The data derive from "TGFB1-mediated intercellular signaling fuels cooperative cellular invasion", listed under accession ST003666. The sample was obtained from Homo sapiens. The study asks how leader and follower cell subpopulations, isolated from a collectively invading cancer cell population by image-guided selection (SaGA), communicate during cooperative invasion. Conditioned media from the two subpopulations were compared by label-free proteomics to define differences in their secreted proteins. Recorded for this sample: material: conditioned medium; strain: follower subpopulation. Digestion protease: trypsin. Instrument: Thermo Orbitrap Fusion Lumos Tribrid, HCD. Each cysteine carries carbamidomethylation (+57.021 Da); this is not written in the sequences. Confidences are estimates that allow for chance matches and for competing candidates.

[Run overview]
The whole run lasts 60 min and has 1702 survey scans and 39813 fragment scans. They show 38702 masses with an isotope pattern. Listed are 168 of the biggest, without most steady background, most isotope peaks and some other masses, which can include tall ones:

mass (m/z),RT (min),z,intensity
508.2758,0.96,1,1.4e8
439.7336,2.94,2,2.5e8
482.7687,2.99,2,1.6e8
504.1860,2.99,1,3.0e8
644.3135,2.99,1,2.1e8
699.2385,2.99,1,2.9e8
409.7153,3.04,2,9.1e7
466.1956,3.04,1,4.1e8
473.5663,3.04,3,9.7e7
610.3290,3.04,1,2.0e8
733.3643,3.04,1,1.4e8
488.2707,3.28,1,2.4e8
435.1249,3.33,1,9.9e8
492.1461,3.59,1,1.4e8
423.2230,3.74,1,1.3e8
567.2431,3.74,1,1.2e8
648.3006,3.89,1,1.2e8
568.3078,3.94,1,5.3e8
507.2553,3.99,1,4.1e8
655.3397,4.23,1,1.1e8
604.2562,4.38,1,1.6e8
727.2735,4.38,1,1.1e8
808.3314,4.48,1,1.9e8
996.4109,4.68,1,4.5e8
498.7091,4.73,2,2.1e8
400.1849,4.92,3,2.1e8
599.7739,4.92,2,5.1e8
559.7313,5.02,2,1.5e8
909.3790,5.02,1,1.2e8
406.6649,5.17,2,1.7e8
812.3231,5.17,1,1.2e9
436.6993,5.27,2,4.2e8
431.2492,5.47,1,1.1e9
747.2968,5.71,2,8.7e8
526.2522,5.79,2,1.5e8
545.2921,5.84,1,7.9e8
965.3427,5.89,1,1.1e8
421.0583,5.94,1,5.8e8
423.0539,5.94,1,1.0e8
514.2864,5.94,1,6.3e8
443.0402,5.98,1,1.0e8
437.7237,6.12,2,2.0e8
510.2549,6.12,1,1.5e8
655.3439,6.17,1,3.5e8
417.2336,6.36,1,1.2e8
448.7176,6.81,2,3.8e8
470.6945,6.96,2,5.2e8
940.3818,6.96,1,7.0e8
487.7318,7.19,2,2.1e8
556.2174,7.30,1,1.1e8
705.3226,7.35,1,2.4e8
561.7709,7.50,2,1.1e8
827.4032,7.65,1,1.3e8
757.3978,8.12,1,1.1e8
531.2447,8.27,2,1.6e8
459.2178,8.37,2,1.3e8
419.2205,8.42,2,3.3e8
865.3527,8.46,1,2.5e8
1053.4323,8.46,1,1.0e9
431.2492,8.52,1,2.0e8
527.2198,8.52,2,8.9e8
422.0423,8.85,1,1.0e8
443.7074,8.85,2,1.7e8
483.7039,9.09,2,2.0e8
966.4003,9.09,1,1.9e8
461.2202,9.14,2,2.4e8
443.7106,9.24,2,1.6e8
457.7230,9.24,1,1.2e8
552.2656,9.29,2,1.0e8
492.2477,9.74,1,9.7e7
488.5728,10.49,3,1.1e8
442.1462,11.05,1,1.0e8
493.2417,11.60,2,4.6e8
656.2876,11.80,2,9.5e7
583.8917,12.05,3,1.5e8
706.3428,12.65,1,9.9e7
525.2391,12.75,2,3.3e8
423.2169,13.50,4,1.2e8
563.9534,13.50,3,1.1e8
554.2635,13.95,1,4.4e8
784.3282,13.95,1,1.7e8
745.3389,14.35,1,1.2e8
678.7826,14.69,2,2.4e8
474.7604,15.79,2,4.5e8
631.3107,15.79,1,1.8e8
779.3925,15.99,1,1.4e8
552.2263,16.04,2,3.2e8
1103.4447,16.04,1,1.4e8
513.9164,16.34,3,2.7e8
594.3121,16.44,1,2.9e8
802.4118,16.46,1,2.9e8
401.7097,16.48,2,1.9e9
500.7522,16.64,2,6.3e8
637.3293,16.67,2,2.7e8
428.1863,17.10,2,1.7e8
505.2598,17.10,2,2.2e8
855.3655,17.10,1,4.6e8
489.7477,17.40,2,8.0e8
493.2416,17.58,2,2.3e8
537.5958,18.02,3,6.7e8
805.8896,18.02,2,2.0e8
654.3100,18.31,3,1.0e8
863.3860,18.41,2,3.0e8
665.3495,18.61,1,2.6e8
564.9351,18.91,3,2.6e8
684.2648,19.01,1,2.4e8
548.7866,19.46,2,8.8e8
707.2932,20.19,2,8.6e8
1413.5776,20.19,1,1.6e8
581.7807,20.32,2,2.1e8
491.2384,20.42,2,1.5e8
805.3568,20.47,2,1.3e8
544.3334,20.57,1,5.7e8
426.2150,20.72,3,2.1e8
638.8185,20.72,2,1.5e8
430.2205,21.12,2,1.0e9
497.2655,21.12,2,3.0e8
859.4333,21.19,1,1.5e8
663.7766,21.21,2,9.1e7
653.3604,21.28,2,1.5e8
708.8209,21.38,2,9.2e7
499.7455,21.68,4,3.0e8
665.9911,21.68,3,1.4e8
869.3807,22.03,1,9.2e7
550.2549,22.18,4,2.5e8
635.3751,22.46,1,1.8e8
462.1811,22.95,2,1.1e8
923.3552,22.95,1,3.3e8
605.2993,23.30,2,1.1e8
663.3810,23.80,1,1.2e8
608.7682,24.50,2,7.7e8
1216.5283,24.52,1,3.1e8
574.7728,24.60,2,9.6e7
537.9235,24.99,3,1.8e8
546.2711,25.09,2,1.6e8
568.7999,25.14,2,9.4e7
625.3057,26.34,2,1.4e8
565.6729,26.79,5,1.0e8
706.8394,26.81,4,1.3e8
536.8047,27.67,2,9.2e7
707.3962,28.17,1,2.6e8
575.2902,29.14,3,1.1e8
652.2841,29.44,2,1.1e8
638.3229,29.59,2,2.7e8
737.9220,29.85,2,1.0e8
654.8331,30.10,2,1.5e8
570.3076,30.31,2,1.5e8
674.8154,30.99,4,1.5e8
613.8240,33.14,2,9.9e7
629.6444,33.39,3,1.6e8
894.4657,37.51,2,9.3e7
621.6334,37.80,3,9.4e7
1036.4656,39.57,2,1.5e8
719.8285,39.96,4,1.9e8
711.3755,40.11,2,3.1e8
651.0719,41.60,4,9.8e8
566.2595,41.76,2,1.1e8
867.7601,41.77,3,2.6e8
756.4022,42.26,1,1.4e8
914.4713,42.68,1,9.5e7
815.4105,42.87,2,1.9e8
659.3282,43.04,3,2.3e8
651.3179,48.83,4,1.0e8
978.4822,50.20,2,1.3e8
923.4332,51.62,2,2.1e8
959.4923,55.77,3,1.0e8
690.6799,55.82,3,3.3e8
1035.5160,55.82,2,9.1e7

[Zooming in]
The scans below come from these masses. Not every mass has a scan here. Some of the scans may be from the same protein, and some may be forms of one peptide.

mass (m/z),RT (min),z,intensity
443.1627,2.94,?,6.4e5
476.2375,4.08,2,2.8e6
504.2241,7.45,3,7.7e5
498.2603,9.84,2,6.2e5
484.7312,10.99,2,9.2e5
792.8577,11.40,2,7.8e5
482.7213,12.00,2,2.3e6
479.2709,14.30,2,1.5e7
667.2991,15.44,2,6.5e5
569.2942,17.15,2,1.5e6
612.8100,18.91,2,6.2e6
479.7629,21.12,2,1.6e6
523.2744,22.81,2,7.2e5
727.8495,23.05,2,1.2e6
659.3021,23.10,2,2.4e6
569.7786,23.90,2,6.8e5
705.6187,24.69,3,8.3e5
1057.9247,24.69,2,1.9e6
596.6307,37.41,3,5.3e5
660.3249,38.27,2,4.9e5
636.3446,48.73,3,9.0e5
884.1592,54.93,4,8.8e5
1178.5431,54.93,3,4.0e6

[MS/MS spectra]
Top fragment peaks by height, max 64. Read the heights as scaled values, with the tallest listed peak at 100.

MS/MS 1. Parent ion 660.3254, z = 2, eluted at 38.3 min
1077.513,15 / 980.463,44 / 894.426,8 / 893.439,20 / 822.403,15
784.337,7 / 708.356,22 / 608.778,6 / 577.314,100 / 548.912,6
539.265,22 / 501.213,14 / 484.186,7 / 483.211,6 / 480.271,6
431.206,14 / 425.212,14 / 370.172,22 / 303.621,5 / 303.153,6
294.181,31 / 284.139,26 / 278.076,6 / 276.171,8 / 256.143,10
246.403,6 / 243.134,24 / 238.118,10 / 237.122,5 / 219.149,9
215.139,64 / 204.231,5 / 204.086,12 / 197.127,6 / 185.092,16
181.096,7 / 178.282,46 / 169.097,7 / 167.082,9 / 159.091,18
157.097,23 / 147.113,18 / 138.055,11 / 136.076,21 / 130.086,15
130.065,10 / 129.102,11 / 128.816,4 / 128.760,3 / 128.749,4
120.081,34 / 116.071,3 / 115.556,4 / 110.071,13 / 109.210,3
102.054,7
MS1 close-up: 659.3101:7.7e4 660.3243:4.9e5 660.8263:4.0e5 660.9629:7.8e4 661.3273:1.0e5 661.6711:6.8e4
Shortlist:
1. LEPSANMPWFK (99%)
Protein: Elongation factor 1-alpha 1 (EEF1A1, P68104) (or a close relative)
Ion assignments: y4 577.314; a2 215.139; y8 980.463; imm. F 120.081; y2 294.181; int. PW 284.139; b2 243.134; int. PS-CO 157.097; y9++ 539.265; int. PSAN 370.172; y5 708.356; y7 893.439; imm. W 159.091; y1 147.113; int. PS 185.092; y6 822.403; y1-NH3 130.086; y9 1077.513; int. PSANM 501.213; int. PWF 431.206; y1-H2O 129.102; int. PW-CO 256.143; int. PS-H2O 167.082; y2-H2O 276.171; imm. E 102.054

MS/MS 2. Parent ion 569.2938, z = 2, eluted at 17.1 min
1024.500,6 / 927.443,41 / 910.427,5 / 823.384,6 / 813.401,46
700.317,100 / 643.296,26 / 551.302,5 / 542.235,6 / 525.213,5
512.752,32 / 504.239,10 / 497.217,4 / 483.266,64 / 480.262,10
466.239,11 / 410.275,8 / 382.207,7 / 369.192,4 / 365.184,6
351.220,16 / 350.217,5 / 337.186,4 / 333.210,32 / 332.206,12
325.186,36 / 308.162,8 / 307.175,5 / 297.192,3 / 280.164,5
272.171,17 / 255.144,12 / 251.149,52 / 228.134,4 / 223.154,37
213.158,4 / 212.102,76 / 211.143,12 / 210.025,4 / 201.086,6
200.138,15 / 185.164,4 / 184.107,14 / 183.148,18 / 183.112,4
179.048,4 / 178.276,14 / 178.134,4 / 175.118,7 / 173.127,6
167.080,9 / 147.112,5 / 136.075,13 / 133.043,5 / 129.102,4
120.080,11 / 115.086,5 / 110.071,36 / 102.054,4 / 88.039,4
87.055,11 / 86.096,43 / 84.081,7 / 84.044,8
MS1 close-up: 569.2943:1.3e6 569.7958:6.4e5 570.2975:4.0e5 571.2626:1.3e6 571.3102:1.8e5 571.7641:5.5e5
Shortlist:
1. LPNLGCPNPR (99%)
Protein: CCN family member 1 (CCN1, O00622)
Ion assignments: y6 700.317; int. PN 212.102; y4 483.266; y7 813.401; imm. L/I 86.096; y8 927.443; b3 325.186; y9++ 512.752; y5 643.296; a2 183.148; y2 272.171; int. NL-CO 200.138; int. PN-CO 184.107; b2 211.143; y2-NH3 255.144; imm. N 87.055; y4-NH3 466.239; y9-NH3++ 504.239; b3-NH3 308.162; y1 175.118; int. PNLG 382.207; int. PNLGC 542.235; y9 1024.500; imm. C(cam) 133.043; b3-H2O 307.175; int. NL 228.134; a3 297.192

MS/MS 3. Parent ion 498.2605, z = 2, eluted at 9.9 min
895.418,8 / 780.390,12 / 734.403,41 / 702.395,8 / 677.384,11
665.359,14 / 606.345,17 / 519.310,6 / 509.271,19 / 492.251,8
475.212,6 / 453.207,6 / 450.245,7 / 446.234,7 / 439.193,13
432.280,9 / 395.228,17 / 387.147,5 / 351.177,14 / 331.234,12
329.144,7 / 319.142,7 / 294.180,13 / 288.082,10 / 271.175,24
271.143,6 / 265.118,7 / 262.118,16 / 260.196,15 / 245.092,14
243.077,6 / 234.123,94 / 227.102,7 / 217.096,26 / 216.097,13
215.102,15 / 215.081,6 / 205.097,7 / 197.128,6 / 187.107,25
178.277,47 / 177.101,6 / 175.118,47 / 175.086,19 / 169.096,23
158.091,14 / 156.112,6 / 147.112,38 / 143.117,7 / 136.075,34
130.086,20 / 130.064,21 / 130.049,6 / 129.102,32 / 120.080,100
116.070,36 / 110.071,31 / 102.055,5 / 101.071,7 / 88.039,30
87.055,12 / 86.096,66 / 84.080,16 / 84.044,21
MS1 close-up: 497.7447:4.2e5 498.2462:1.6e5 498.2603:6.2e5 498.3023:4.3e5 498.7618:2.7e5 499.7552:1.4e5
Shortlist:
1. NFGASSTALK (99%)
Protein: CCN family member 1 (CCN1, O00622)
Ion assignments: imm. F 120.080; a2 234.123; imm. L/I 86.096; y8 734.403; y1 147.112; y1-H2O 129.102; y1-NH3 130.086; y6 606.345; b2 262.118; imm. K-NH3 84.080; y2 260.196; b2-NH3 245.092; int. GAS 216.097; y3 331.234; a1 87.055; y7 677.384; y4 432.280; b3 319.142; y5 519.310

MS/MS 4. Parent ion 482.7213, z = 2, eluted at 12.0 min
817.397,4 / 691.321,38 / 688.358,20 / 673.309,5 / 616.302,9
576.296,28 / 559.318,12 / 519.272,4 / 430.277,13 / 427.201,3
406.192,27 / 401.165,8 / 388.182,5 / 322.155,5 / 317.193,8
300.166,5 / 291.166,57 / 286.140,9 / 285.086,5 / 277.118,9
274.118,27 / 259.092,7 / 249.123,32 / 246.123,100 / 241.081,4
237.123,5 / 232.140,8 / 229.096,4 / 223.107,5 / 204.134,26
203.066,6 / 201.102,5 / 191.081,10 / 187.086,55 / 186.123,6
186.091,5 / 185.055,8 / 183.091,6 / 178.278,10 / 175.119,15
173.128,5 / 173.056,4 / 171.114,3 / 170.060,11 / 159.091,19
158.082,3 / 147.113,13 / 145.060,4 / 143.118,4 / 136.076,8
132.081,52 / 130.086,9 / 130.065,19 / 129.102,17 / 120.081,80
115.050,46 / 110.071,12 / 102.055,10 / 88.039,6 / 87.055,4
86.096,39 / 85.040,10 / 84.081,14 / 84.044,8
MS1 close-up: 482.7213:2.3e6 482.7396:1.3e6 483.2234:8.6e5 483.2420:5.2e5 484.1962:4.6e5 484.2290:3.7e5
Shortlist:
1. SWDGLDSGK (99%)
Protein: Phosphatidylethanolamine-binding protein 1 (PEBP1, P30086)
Ion assignments: a2 246.123; y3 291.166; imm. L/I 86.096; y7 691.321; y6 576.296; y4 406.192; b2 274.118; y2 204.134; imm. W 159.091; y1-H2O 129.102; imm. K-NH3 84.081; y1 147.113; int. DGL 286.140; y1-NH3 130.086; int. DGLD 401.165; y2-H2O 186.123; imm. D 88.039; y7-H2O 673.309; y4-H2O 388.182; y5 519.272

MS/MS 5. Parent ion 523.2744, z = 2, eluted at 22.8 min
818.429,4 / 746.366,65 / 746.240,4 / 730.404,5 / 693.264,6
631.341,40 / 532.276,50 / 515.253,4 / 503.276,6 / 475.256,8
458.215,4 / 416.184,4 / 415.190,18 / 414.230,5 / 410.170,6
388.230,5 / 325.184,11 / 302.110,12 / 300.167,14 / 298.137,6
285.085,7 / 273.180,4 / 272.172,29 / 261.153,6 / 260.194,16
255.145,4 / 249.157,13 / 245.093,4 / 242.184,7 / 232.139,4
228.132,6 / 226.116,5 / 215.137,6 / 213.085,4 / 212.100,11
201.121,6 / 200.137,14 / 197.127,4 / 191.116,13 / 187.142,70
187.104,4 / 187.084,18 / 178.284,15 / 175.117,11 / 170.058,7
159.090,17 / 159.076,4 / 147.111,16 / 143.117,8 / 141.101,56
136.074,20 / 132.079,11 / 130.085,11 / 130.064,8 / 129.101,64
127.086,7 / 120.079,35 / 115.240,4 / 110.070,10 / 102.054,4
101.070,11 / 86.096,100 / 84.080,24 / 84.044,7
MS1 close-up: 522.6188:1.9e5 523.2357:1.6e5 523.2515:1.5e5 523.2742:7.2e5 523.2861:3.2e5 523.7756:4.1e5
Shortlist:
1. LWDVGSGVGR (99%)
Protein: Laminin subunit alpha-2 (LAMA2, P24043)
Ion assignments: imm. L/I 86.096; y8 746.366; y6 532.276; y7 631.341; a2 272.172; b3 415.190; imm. W 159.090; b2 300.167; y1 175.117; y5 475.256; y4 388.230; y2 232.139; y9-NH3++ 458.215; y6-NH3 515.253

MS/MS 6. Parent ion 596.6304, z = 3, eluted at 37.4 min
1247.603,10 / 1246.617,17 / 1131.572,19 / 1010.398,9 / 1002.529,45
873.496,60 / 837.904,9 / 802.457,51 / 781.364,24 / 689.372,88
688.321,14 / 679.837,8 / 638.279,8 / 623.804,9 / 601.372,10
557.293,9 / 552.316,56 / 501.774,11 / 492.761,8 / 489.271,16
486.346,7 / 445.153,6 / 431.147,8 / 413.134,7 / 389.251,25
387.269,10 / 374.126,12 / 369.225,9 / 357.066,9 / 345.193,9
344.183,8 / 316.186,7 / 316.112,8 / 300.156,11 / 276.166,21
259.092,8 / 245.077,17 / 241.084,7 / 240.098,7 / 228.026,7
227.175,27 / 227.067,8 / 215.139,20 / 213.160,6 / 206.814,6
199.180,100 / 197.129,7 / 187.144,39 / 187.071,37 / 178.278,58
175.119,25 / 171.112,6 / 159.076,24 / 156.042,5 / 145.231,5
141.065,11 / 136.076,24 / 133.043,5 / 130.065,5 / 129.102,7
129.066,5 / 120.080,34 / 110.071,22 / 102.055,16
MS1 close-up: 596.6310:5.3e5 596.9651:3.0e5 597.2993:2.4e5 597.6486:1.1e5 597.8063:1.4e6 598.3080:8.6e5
Shortlist:
1. LLGEEDEEALHYLTR (99%)
Protein: Protein SET (SET, Q01105)
Ion assignments: a2 199.180; y5 689.372; y7 873.496; y4 552.316; y6 802.457; y8 1002.529; int. LT-CO 187.144; int. GE 187.071; b2 227.175; y1 175.119; y3 389.251; y13++ 781.364; int. GE-CO 159.076; imm. Y 136.076; imm. H 110.071; y2 276.166; int. LT 215.139; y9 1131.572; y10 1246.617; int. ED 245.077; imm. E 102.055; y11++ 688.321; y8++ 501.774; int. LGE 300.156; y5++ 345.193; y9-H2O++ 557.293; y10++ 623.804; y14++ 837.904; int. EE 259.092; int. GEE 316.112; int. ED-H2O 227.067; y8-H2O++ 492.761; int. EE-H2O 241.084; int. LT-H2O 197.129; int. DEEA 445.153; int. LG 171.112

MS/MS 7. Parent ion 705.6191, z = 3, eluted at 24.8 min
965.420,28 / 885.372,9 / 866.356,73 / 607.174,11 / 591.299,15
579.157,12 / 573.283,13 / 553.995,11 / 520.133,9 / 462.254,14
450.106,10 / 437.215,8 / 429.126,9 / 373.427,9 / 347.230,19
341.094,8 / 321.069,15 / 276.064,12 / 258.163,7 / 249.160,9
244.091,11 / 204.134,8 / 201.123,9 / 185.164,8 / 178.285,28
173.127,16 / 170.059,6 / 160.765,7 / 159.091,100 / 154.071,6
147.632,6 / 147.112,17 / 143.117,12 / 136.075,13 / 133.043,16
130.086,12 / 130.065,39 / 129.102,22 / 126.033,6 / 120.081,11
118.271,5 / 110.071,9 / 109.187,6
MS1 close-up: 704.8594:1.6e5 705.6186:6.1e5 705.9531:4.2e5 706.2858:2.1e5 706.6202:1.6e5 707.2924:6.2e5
Shortlist:
1. VTGQCCEEWVCDEDSIK (90%)
Protein: CCN family member 1 (CCN1, O00622)
Ion assignments: imm. W 159.091; y7 866.356; y8 965.420; y1-H2O 129.102; y3 347.230; y1 147.112; imm. C(cam) 133.043; a2 173.127; int. CC 321.069; y5 591.299; y4 462.254; y5-H2O 573.283; y1-NH3 130.086; int. CCEE 579.157; int. CD 276.064; int. CDED 520.133; b2 201.123

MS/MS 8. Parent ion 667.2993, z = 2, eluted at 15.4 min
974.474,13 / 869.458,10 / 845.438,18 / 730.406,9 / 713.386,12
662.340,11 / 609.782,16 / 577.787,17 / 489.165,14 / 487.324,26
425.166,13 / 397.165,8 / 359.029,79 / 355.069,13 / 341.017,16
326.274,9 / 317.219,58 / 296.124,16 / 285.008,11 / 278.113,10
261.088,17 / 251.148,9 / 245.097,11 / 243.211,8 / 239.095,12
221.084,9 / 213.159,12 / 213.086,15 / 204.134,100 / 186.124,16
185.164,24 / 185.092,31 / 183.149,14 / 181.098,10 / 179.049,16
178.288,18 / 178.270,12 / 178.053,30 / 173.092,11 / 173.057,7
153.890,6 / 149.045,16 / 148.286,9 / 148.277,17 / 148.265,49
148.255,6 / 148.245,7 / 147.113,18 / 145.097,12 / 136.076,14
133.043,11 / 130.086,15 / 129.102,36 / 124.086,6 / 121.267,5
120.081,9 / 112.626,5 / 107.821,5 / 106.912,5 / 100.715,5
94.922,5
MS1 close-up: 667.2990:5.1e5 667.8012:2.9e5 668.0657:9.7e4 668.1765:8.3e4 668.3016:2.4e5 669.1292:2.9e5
Shortlist:
1. DPM(ox)EDQDGLLGK (99%)
Protein: CCN family member 1 (CCN1, O00622)
Ion assignments: y2 204.134; y3 317.219; y1-H2O 129.102; a2 185.092; y5 487.324; y8 845.438; y1 147.113; y11-CH4SO++ 577.787; y11++ 609.782; y2-H2O 186.124; b3-CH4SO 296.124; b2 213.086; y1-NH3 130.086; b4 489.165; y9 974.474; b4-CH4SO 425.166; y7-NH3 713.386; y7 730.406

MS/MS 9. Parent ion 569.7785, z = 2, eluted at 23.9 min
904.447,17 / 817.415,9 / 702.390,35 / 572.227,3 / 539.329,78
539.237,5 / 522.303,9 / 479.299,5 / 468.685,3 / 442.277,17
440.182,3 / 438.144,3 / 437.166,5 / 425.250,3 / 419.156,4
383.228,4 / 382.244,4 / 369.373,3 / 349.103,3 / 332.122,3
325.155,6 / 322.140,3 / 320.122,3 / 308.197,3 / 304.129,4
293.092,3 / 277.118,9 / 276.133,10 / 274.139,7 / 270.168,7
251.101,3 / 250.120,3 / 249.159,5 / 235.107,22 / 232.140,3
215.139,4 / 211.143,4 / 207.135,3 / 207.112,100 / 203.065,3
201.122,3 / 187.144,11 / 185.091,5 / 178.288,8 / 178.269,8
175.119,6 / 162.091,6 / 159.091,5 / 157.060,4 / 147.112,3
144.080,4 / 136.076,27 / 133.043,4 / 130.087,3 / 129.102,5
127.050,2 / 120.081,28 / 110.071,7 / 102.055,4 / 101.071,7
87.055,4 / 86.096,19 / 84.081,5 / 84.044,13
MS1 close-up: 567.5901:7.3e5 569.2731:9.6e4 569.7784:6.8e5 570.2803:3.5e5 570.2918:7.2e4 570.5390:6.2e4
Shortlist:
1. SFSDYPPLGR (99%)
Protein: Elongation factor 1-alpha 1 (EEF1A1, P68104) (or a close relative)
Ion assignments: a2 207.112; y5 539.329; y6 702.390; imm. F 120.081; imm. Y 136.076; b2 235.107; imm. L/I 86.096; y8 904.447; y4 442.277; y5-NH3 522.303; y7 817.415; y5++ 270.168; y1 175.119; b4 437.166; int. PL 211.143; b4-H2O 419.156; b3-H2O 304.129; int. PPL 308.197; int. SD 203.065; y2 232.140; y4-NH3 425.250; b3 322.140

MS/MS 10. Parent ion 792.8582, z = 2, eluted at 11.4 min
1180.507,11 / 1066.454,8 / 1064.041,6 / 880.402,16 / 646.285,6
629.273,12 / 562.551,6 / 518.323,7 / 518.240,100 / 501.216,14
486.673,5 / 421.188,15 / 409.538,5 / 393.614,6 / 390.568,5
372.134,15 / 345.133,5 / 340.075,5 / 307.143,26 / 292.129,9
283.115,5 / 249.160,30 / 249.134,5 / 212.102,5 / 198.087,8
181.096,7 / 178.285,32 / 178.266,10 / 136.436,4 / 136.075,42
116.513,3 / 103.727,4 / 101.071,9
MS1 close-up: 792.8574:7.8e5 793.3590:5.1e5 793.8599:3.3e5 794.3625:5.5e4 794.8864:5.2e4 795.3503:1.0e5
Shortlist:
1. IYQNGESFQPNCK (99%)
Protein: CCN family member 1 (CCN1, O00622)
Ion assignments: y4 518.240; imm. Y 136.075; a2 249.160; y2 307.143; y7 880.402; y3 421.188; int. PNC 372.134; y4-NH3 501.216; y5-NH3 629.273; y10 1180.507; int. YQ 292.129; imm. Q 101.071; y9 1066.454; y5 646.285; int. PN 212.102

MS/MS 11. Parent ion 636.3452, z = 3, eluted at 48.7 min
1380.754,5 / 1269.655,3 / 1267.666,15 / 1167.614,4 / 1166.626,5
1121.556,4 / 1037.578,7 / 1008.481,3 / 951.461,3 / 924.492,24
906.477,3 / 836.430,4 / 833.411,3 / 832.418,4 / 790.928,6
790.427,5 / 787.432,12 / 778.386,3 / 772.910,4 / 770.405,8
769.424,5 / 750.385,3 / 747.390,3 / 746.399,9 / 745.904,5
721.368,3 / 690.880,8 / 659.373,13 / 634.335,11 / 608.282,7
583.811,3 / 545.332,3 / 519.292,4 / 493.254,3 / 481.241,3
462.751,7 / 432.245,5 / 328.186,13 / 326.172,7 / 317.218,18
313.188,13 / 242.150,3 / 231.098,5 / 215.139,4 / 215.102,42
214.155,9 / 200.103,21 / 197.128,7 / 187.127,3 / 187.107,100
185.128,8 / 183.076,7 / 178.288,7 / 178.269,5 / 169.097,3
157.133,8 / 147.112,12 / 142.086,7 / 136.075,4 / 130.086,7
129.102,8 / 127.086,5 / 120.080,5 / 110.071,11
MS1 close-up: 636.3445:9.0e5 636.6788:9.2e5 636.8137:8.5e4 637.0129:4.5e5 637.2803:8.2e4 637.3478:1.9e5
Shortlist:
1. DVLAQITELHQNLDGLK (99%)
Protein: Laminin subunit alpha-2 (LAMA2, P24043)
Ion assignments: a2 187.107; b2 215.102; y8 924.492; int. AQ 200.103; y3 317.218; y11 1267.666; b3 328.186; y6 659.373; int. LAQ 313.188; y7 787.432; y1 147.112; y11++ 634.335; imm. H 110.071; int. QI-CO 214.155; y13-NH3++ 746.399; y7-NH3 770.405; y12++ 690.880; int. LA-CO 157.133; int. LA 185.128; y1-H2O 129.102; y1-NH3 130.086; int. IT-H2O 197.128; y9 1037.578; y8++ 462.751; y14++ isotope 790.928; y12 1380.754; y10 1166.626; int. TE 231.098; y14++ 790.427; y4 432.245; y13-H2O++ 745.904; y7-H2O 769.424; y9++ 519.292; int. IT 215.139; int. LHQN 493.254; y10++ 583.811; int. QI 242.150; int. TELH 481.241; y8-H2O 906.477; y5 545.332

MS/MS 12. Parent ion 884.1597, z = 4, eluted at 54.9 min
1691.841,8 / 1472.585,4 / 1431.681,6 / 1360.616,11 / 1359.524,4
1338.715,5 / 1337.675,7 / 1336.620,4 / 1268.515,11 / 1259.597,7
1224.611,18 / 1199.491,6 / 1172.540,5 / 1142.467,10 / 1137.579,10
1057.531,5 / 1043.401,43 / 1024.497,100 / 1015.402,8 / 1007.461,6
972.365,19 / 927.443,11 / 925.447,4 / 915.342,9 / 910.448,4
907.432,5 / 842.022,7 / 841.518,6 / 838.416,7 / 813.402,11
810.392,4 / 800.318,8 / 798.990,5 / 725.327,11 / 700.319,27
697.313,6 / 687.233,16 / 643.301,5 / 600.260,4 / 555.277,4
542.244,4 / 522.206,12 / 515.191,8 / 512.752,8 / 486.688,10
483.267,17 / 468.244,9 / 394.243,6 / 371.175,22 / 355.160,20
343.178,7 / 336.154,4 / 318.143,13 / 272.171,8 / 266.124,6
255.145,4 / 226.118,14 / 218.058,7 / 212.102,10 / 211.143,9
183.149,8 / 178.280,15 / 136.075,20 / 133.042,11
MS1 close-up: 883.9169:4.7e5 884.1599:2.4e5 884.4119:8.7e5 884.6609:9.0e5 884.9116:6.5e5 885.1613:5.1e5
Relative to scan 2, the neutral mass is about 2396.04 Da heavier. Recurring here: scan 2's y2, y4, y5, y6, y7, y8, y9 and y9++.
Shortlist:
1. HQCTCIDGAVGCIPLCPQELSLPNLGCPNPR (99%)
Protein: CCN family member 1 (CCN1, O00622)
Ion assignments: y9 1024.497; b9 1043.401; y6 700.319; int. CIP 371.175; int. PQE 355.160; b8 972.365; y11 1224.611; y4 483.267; b5 687.233; int. PQ 226.118; b9++ 522.206; y7 813.402; imm. C(cam) 133.042; y8 927.443; int. PLCPQE 725.327; b10 1142.467; y10 1137.579; int. PN 212.102; b8++ 486.688; int. PQEL 468.244; int. IP 211.143; b7 915.342; int. IP-CO 183.149; y2 272.171; y15 1691.841; y9++ 512.752; a9 1015.402; b6 800.318; int. CPQE 515.191; int. GC 218.058; b11 1199.491; b2 266.124; y9-NH3 1007.461; y5 643.301; y2-NH3 255.145; b12 1359.524; int. PQELS 555.277

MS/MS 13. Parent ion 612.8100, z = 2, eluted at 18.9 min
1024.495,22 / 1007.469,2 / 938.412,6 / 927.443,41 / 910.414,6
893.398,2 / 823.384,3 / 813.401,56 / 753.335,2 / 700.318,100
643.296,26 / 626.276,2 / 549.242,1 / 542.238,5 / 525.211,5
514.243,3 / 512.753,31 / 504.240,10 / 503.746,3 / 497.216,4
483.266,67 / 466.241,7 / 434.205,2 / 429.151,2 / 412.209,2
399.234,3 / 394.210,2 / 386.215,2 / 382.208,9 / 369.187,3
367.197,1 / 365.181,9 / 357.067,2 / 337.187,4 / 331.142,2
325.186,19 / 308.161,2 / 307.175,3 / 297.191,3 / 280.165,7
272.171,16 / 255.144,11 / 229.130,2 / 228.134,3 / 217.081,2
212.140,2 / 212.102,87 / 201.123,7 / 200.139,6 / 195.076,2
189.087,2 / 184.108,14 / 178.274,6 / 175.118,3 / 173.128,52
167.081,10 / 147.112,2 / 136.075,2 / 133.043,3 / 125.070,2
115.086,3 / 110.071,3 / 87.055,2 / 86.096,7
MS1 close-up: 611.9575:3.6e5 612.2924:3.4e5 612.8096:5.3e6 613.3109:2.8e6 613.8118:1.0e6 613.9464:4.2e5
Against scan 2, the neutral mass is about 87.03 Da heavier. Shared peaks include scan 2's y2, y4, y5, y6, y7, y8, y9 and y9++.
Shortlist:
1. SLPNLGCPNPR (99%)
Protein: CCN family member 1 (CCN1, O00622)
Ion assignments: y6 700.318; int. PN 212.102; y4 483.266; y7 813.401; a2 173.128; y8 927.443; y9++ 512.753; y5 643.296; y9 1024.495; int. LPN 325.186; y2 272.171; int. PN-CO 184.108; y2-NH3 255.144; y9-NH3++ 504.240; int. PNLG 382.208; imm. L/I 86.096; b2 201.123; b3-H2O 280.165; y4-NH3 466.241; y8-NH3 910.414; int. NL-CO 200.139; int. PNLGC 542.238; y1 175.118; y3-NH3 369.187; int. NL 228.134; imm. C(cam) 133.043; y3 386.215; b4-H2O 394.210; y9-NH3 1007.469; y5-NH3 626.276; int. LGC 331.142; imm. N 87.055; int. GCPN 429.151

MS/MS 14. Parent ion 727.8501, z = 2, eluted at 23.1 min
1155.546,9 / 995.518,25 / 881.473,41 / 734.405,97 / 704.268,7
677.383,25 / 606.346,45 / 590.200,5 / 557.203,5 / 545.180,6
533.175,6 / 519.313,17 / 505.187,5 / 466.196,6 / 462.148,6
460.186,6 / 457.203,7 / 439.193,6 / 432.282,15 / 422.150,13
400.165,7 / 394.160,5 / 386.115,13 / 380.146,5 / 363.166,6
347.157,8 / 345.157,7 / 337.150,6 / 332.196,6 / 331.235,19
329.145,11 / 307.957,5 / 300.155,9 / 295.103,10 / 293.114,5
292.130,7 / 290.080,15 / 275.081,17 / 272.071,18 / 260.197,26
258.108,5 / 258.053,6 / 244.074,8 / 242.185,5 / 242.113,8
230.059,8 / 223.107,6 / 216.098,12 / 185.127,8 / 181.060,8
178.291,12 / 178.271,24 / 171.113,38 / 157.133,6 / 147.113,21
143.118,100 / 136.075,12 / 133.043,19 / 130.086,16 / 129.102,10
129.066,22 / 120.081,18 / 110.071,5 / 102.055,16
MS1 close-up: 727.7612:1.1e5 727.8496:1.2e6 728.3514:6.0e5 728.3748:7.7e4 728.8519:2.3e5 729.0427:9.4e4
Relative to scan 3, this peptide measures about 459.18 Da heavier. Recurring here: scan 3's y1, y2, y3, y4, y5, y6, y7 and y8.
Shortlist:
1. GLECNFGASSTALK (99%)
Protein: CCN family member 1 (CCN1, O00622)
Ion assignments: a2 143.118; y8 734.405; y6 606.346; y9 881.473; b2 171.113; y2 260.197; y10 995.518; y7 677.383; int. GA 129.066; y1 147.113; imm. C(cam) 133.043; y3 331.235; imm. F 120.081; int. EC-H2O 272.071; int. CN 275.081; y5 519.313; y1-NH3 130.086; imm. E 102.055; y4 432.282; int. EC 290.080; int. CNF 422.150; int. GAS 216.098; y1-H2O 129.102; y11 1155.546; b3 300.155; int. AL 185.127; int. ASST 347.157; b6-NH3 704.268; int. FGAS 363.166; int. AL-CO 157.133; b4 460.186; y2-H2O 242.185; b5-NH3 557.203

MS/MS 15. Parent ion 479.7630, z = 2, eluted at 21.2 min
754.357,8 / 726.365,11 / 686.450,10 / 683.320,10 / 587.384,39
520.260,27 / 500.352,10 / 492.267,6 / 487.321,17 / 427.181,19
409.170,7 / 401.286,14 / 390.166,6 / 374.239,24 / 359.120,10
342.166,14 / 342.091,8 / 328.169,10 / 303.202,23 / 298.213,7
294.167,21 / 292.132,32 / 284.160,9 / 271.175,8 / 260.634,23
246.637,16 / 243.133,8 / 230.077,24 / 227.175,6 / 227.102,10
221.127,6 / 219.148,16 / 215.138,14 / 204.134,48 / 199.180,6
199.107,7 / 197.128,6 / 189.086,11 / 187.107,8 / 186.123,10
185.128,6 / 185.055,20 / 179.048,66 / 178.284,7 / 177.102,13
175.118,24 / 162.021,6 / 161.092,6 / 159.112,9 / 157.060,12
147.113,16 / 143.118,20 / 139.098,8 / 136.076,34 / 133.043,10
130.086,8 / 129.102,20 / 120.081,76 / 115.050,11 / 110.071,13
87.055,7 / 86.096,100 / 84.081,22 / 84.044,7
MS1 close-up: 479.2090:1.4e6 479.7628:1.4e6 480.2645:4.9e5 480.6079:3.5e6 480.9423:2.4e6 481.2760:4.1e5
Shortlist:
1. NN(deam)ELIAVGK (75%)
2. N(deam)NELIAVGK (25%)
Protein: CCN family member 1 (CCN1, O00622)
Ion assignments, taking the likeliest candidate: imm. L/I 86.096; y2 204.134; y4 374.239; b2 230.077; y3 303.202; imm. K-NH3 84.081; y1-H2O 129.102; y5 487.321; y1 147.113; b3 359.120; y2-H2O 186.123; y2-NH3 187.107; y1-NH3 130.086; b3-NH3 342.091; imm. E-H2O 84.044; int. LIA 298.213; a1 87.055

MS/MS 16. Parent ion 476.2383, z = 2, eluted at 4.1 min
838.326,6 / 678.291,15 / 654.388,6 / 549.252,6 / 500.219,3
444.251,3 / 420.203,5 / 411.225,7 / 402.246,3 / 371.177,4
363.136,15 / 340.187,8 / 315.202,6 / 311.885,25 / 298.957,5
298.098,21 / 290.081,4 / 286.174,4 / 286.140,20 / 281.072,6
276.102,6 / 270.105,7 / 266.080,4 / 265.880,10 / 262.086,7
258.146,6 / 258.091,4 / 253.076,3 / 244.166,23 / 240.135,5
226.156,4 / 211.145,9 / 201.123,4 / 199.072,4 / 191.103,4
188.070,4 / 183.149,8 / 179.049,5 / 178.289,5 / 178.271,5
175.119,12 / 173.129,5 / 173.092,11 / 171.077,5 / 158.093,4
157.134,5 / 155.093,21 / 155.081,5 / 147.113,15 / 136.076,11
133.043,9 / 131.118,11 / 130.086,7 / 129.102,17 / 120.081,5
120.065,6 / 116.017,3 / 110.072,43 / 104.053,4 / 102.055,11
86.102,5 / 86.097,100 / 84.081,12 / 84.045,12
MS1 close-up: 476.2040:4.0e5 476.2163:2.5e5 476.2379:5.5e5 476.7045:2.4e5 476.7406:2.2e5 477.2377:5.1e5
Shortlist:
1. HCPLEAPK (98%)
Protein: CCN family member 1 (CCN1, O00622)
Ion assignments: imm. L/I 86.097; imm. H 110.072; y2 244.166; b2 298.098; y1-H2O 129.102; y1 147.113; imm. K-NH3 84.081; imm. E-H2O 84.045; imm. E 102.055; imm. C(cam) 133.043; int. PLE 340.187; int. PLEA 411.225; a2 270.105; y1-NH3 130.086; y6 654.388; y3 315.202; y2-H2O 226.156; int. CPL 371.177; y4 444.251; int. CPLE 500.219

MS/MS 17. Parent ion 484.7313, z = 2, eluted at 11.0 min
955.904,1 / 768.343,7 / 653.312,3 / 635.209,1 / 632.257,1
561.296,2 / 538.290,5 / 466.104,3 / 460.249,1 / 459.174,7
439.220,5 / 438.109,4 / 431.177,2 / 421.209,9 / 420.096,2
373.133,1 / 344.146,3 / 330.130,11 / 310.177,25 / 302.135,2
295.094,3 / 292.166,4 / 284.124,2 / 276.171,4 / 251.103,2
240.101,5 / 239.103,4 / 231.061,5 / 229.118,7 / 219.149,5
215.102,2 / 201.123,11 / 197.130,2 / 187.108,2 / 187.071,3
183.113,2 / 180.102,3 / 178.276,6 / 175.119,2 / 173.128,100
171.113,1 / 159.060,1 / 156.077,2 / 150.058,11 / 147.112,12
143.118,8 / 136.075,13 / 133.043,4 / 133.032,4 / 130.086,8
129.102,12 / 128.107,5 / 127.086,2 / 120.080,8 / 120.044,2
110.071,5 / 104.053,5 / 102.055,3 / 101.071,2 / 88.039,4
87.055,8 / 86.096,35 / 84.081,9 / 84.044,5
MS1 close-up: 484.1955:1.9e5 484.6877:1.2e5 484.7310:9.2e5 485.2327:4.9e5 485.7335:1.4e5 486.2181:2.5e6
Shortlist:
1. SLDDVEYK (99%)
Protein: Laminin subunit alpha-2 (LAMA2, P24043)
Ion assignments: a2 173.128; imm. L/I 86.096; y2 310.177; imm. Y 136.075; y1 147.112; y1-H2O 129.102; int. DDV 330.130; b2 201.123; imm. K-NH3 84.081; y3-H2O 421.209; y1-NH3 130.086; int. LD 229.118; int. DDVE 459.174; y6 768.343; y3 439.220; y4 538.290; imm. E-H2O 84.044; int. DD 231.061; y2-H2O 292.166; imm. D 88.039; imm. E 102.055; y5 653.312; int. LDD 344.146; int. DV-CO 187.108; b2-H2O 183.113; int. DV 215.102; b4 431.177

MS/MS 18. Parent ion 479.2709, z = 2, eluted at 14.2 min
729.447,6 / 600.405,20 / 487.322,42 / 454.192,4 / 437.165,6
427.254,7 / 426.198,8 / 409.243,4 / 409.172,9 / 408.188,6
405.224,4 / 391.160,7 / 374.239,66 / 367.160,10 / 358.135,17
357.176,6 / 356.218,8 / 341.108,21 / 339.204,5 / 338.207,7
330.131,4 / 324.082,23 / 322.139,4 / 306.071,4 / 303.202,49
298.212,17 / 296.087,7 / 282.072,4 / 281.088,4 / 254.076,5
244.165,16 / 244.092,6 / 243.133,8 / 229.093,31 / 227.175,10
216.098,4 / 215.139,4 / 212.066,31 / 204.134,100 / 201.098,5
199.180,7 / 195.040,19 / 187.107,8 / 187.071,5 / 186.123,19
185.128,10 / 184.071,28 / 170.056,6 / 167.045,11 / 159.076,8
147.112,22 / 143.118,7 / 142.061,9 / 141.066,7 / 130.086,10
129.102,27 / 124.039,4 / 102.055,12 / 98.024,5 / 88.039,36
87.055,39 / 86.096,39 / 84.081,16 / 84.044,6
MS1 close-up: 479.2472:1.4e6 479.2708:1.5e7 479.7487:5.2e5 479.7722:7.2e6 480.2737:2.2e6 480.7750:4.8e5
Shortlist:
1. NNELIAVGK (99%)
Protein: CCN family member 1 (CCN1, O00622)
Ion assignments: y2 204.134; y4 374.239; y3 303.202; y5 487.322; imm. L/I 86.096; a1 87.055; b2 229.093; b2-NH3 212.066; y1-H2O 129.102; y1 147.112; b3-NH3 341.108; y6 600.405; y2-H2O 186.123; b3 358.135; int. LIA 298.212; y5++ 244.165; imm. K-NH3 84.081; imm. E 102.055; y1-NH3 130.086; int. IA 185.128; int. LI 227.175; int. EL 243.133; int. ELI 356.218; y2-NH3 187.107; int. LI-CO 199.180; int. ELI-H2O 338.207; int. ELIA 427.254; int. NE 244.092; int. NEL 357.176; imm. E-H2O 84.044; y7 729.447; a2 201.098; b4-NH3 454.192; int. NE-CO 216.098; int. EL-CO 215.139

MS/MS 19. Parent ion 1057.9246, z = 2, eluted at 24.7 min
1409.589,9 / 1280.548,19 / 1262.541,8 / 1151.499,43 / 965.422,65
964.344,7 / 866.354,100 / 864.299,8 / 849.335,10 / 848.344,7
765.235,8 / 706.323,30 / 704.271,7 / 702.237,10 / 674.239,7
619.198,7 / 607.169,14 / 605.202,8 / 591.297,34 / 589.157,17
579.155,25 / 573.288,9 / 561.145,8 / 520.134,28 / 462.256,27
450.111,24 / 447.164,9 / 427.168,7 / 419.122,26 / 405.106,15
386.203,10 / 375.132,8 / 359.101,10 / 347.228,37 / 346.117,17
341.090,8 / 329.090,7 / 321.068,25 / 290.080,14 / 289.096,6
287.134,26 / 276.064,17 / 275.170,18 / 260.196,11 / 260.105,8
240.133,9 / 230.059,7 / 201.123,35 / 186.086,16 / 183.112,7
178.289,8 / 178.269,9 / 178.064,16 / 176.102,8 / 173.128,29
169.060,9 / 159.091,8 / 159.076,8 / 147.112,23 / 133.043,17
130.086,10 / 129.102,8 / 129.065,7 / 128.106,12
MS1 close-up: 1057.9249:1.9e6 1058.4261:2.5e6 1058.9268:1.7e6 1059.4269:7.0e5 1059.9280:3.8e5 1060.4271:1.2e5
Same neutral mass as scan 7, at another charge and at about the same time. Shared peaks include that scan's b2, y1, y3, y4, y5, y7 and y8.
Shortlist:
1. VTGQCCEEWVCDEDSIK (99%)
Protein: CCN family member 1 (CCN1, O00622)
Ion assignments: y7 866.354; y8 965.422; y9 1151.499; y3 347.228; b2 201.123; y5 591.297; y6 706.323; a2 173.128; int. CDED 520.134; y4 462.256; int. TGQ 287.134; int. CEE 419.122; int. CC 321.068; int. CCEE 579.155; int. CCE 450.111; y1 147.112; y10 1280.548; imm. C(cam) 133.043; int. GQC 346.117; int. CD 276.064; int. GQ 186.086; int. CDE 405.106; int. CE 290.080; y2 260.196; y1-NH3 130.086; b4 386.203; y7-NH3 849.335; int. TGQC 447.164; b3-H2O 240.133; y11 1409.589; y5-H2O 573.288; y1-H2O 129.102; int. CEEW 605.202; int. TG 159.076; y10-H2O 1262.541; imm. W 159.091; int. VCD 375.132; int. VC 260.105; b2-H2O 183.112; y7-H2O 848.344; b8 964.344; int. QC 289.096

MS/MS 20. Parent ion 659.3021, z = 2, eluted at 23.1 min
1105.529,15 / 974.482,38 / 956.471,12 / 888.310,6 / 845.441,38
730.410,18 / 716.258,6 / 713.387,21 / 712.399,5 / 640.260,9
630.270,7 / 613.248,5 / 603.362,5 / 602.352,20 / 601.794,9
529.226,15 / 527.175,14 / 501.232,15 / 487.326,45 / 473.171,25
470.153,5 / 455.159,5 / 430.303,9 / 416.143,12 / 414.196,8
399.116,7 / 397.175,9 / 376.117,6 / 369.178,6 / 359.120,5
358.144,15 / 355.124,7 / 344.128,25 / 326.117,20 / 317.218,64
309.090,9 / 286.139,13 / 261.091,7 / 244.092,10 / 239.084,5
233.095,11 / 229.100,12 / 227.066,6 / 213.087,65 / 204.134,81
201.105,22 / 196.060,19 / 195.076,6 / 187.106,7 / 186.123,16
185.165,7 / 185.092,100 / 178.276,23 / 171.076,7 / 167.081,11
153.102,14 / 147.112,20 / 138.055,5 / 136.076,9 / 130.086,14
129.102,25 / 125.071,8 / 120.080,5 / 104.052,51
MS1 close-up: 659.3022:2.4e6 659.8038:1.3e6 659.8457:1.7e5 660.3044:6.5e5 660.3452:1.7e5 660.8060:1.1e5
Relative to scan 8, the neutral mass is about 15.99 Da lighter. The peaks in common include scan 8's b2, y1, y2, y3, y5, y7, y8 and y9. Shifted by that mass, divided by the ion's charge: scan 8's b4 to 473.171, y11++ to 601.794.
Shortlist:
1. DPMEDQDGLLGK (99%)
Protein: CCN family member 1 (CCN1, O00622)
Ion assignments: a2 185.092; y2 204.134; b2 213.087; y3 317.218; imm. M 104.052; y5 487.326; y8 845.441; y9 974.482; b3 344.128; y1-H2O 129.102; b4 473.171; int. PM-CO 201.105; y7-NH3 713.387; y1 147.112; b3-H2O 326.117; y6 602.352; y7 730.410; y2-H2O 186.123; y10 1105.529; int. PME 358.144; y1-NH3 130.086; int. DGL 286.139; int. PM 229.100; y9-H2O 956.471; int. DQDG 416.143; int. ME-CO 233.095; int. DQ 244.092; y11++ 601.794; y4 430.303; int. QDGL 414.196; int. ME 261.091; y2-NH3 187.106; int. MED 376.117; b6 716.258; b2-H2O 195.076; b8 888.310; y7-H2O 712.399; b4-H2O 455.159; int. DQD 359.120

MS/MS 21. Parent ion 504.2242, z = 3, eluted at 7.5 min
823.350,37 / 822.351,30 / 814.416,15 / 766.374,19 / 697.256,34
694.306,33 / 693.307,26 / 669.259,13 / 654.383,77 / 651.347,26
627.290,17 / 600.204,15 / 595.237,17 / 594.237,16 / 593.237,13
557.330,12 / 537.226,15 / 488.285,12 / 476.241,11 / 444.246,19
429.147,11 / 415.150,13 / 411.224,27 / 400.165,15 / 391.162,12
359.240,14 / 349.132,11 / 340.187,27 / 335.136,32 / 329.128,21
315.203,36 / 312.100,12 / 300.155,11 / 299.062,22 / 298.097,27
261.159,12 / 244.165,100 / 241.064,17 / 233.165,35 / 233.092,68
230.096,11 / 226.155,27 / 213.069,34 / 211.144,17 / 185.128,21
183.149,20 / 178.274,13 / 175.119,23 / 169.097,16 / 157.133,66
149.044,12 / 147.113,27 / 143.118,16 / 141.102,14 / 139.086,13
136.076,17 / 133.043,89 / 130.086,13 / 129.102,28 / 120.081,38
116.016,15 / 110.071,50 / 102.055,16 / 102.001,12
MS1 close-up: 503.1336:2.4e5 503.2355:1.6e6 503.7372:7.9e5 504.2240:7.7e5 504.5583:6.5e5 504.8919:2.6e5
Compared with scan 16, this peptide measures about 559.19 Da heavier. The peaks in common include that scan's y1, y2, y3, y4 and y6.
Shortlist:
1. CPAACHCPLEAPK (99%)
Protein: CCN family member 1 (CCN1, O00622)
Ion assignments: y2 244.165; a1 133.043; y6 654.383; imm. H 110.071; y3 315.203; b6 697.256; y1-H2O 129.102; y1 147.113; int. PLEA 411.224; int. PLE 340.187; y2-H2O 226.155; b3 329.128; y4 444.246; y11++ 627.290; imm. E 102.055; int. PAACH 537.226; y7 814.416; b4 400.165; y1-NH3 130.086; a6 669.259; y5 557.330; a2 230.096; b7++ 429.147; b6++ 349.132; y8++ 476.241

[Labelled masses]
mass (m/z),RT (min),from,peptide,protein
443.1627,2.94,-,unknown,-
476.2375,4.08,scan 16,HCPLEAPK,CCN1
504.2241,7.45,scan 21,CPAACHCPLEAPK,CCN1
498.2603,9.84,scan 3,NFGASSTALK,CCN1
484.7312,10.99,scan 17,SLDDVEYK,LAMA2
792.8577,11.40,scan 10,IYQNGESFQPNCK,CCN1
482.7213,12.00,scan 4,SWDGLDSGK,PEBP1
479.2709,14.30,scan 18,NNELIAVGK,CCN1
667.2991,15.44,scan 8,DPM(ox)EDQDGLLGK,CCN1
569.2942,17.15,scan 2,LPNLGCPNPR,CCN1
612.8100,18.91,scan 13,SLPNLGCPNPR,CCN1
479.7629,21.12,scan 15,NN(deam)ELIAVGK (site uncertain),CCN1
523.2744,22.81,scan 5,LWDVGSGVGR,LAMA2
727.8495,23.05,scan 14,GLECNFGASSTALK,CCN1
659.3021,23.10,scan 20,DPMEDQDGLLGK,CCN1
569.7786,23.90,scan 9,SFSDYPPLGR,EEF1A1 (or a close relative)
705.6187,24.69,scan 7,VTGQCCEEWVCDEDSIK,CCN1
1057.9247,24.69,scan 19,VTGQCCEEWVCDEDSIK,CCN1
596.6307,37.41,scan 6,LLGEEDEEALHYLTR,SET
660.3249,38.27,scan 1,LEPSANMPWFK,EEF1A1 (or a close relative)
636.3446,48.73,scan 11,DVLAQITELHQNLDGLK,LAMA2
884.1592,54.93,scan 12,HQCTCIDGAVGCIPLCPQELSLPNLGCPNPR,CCN1
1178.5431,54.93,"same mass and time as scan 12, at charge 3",HQCTCIDGAVGCIPLCPQELSLPNLGCPNPR,CCN1

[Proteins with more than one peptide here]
- Scans 1 and 9: 2 peptides of Elongation factor 1-alpha 1 (EEF1A1, P68104). These scans cover residues 202-212 and 414-423 of its 462 residues. Each could also come from a close relative.
- Scans 2, 3, 7, 8, 10, 12, 13, 14, 15, 16, 18, 19, 20 and 21: 11 peptides of CCN family member 1 (CCN1, O00622). These scans cover residues 26-38, 75-88, 106-149, 153-181 and 195-203 of its 381 residues.
- Scans 5, 11 and 17: 3 peptides of Laminin subunit alpha-2 (LAMA2, P24043). These scans cover residues 157-164, 2050-2066 and 2207-2216 of its 3122 residues.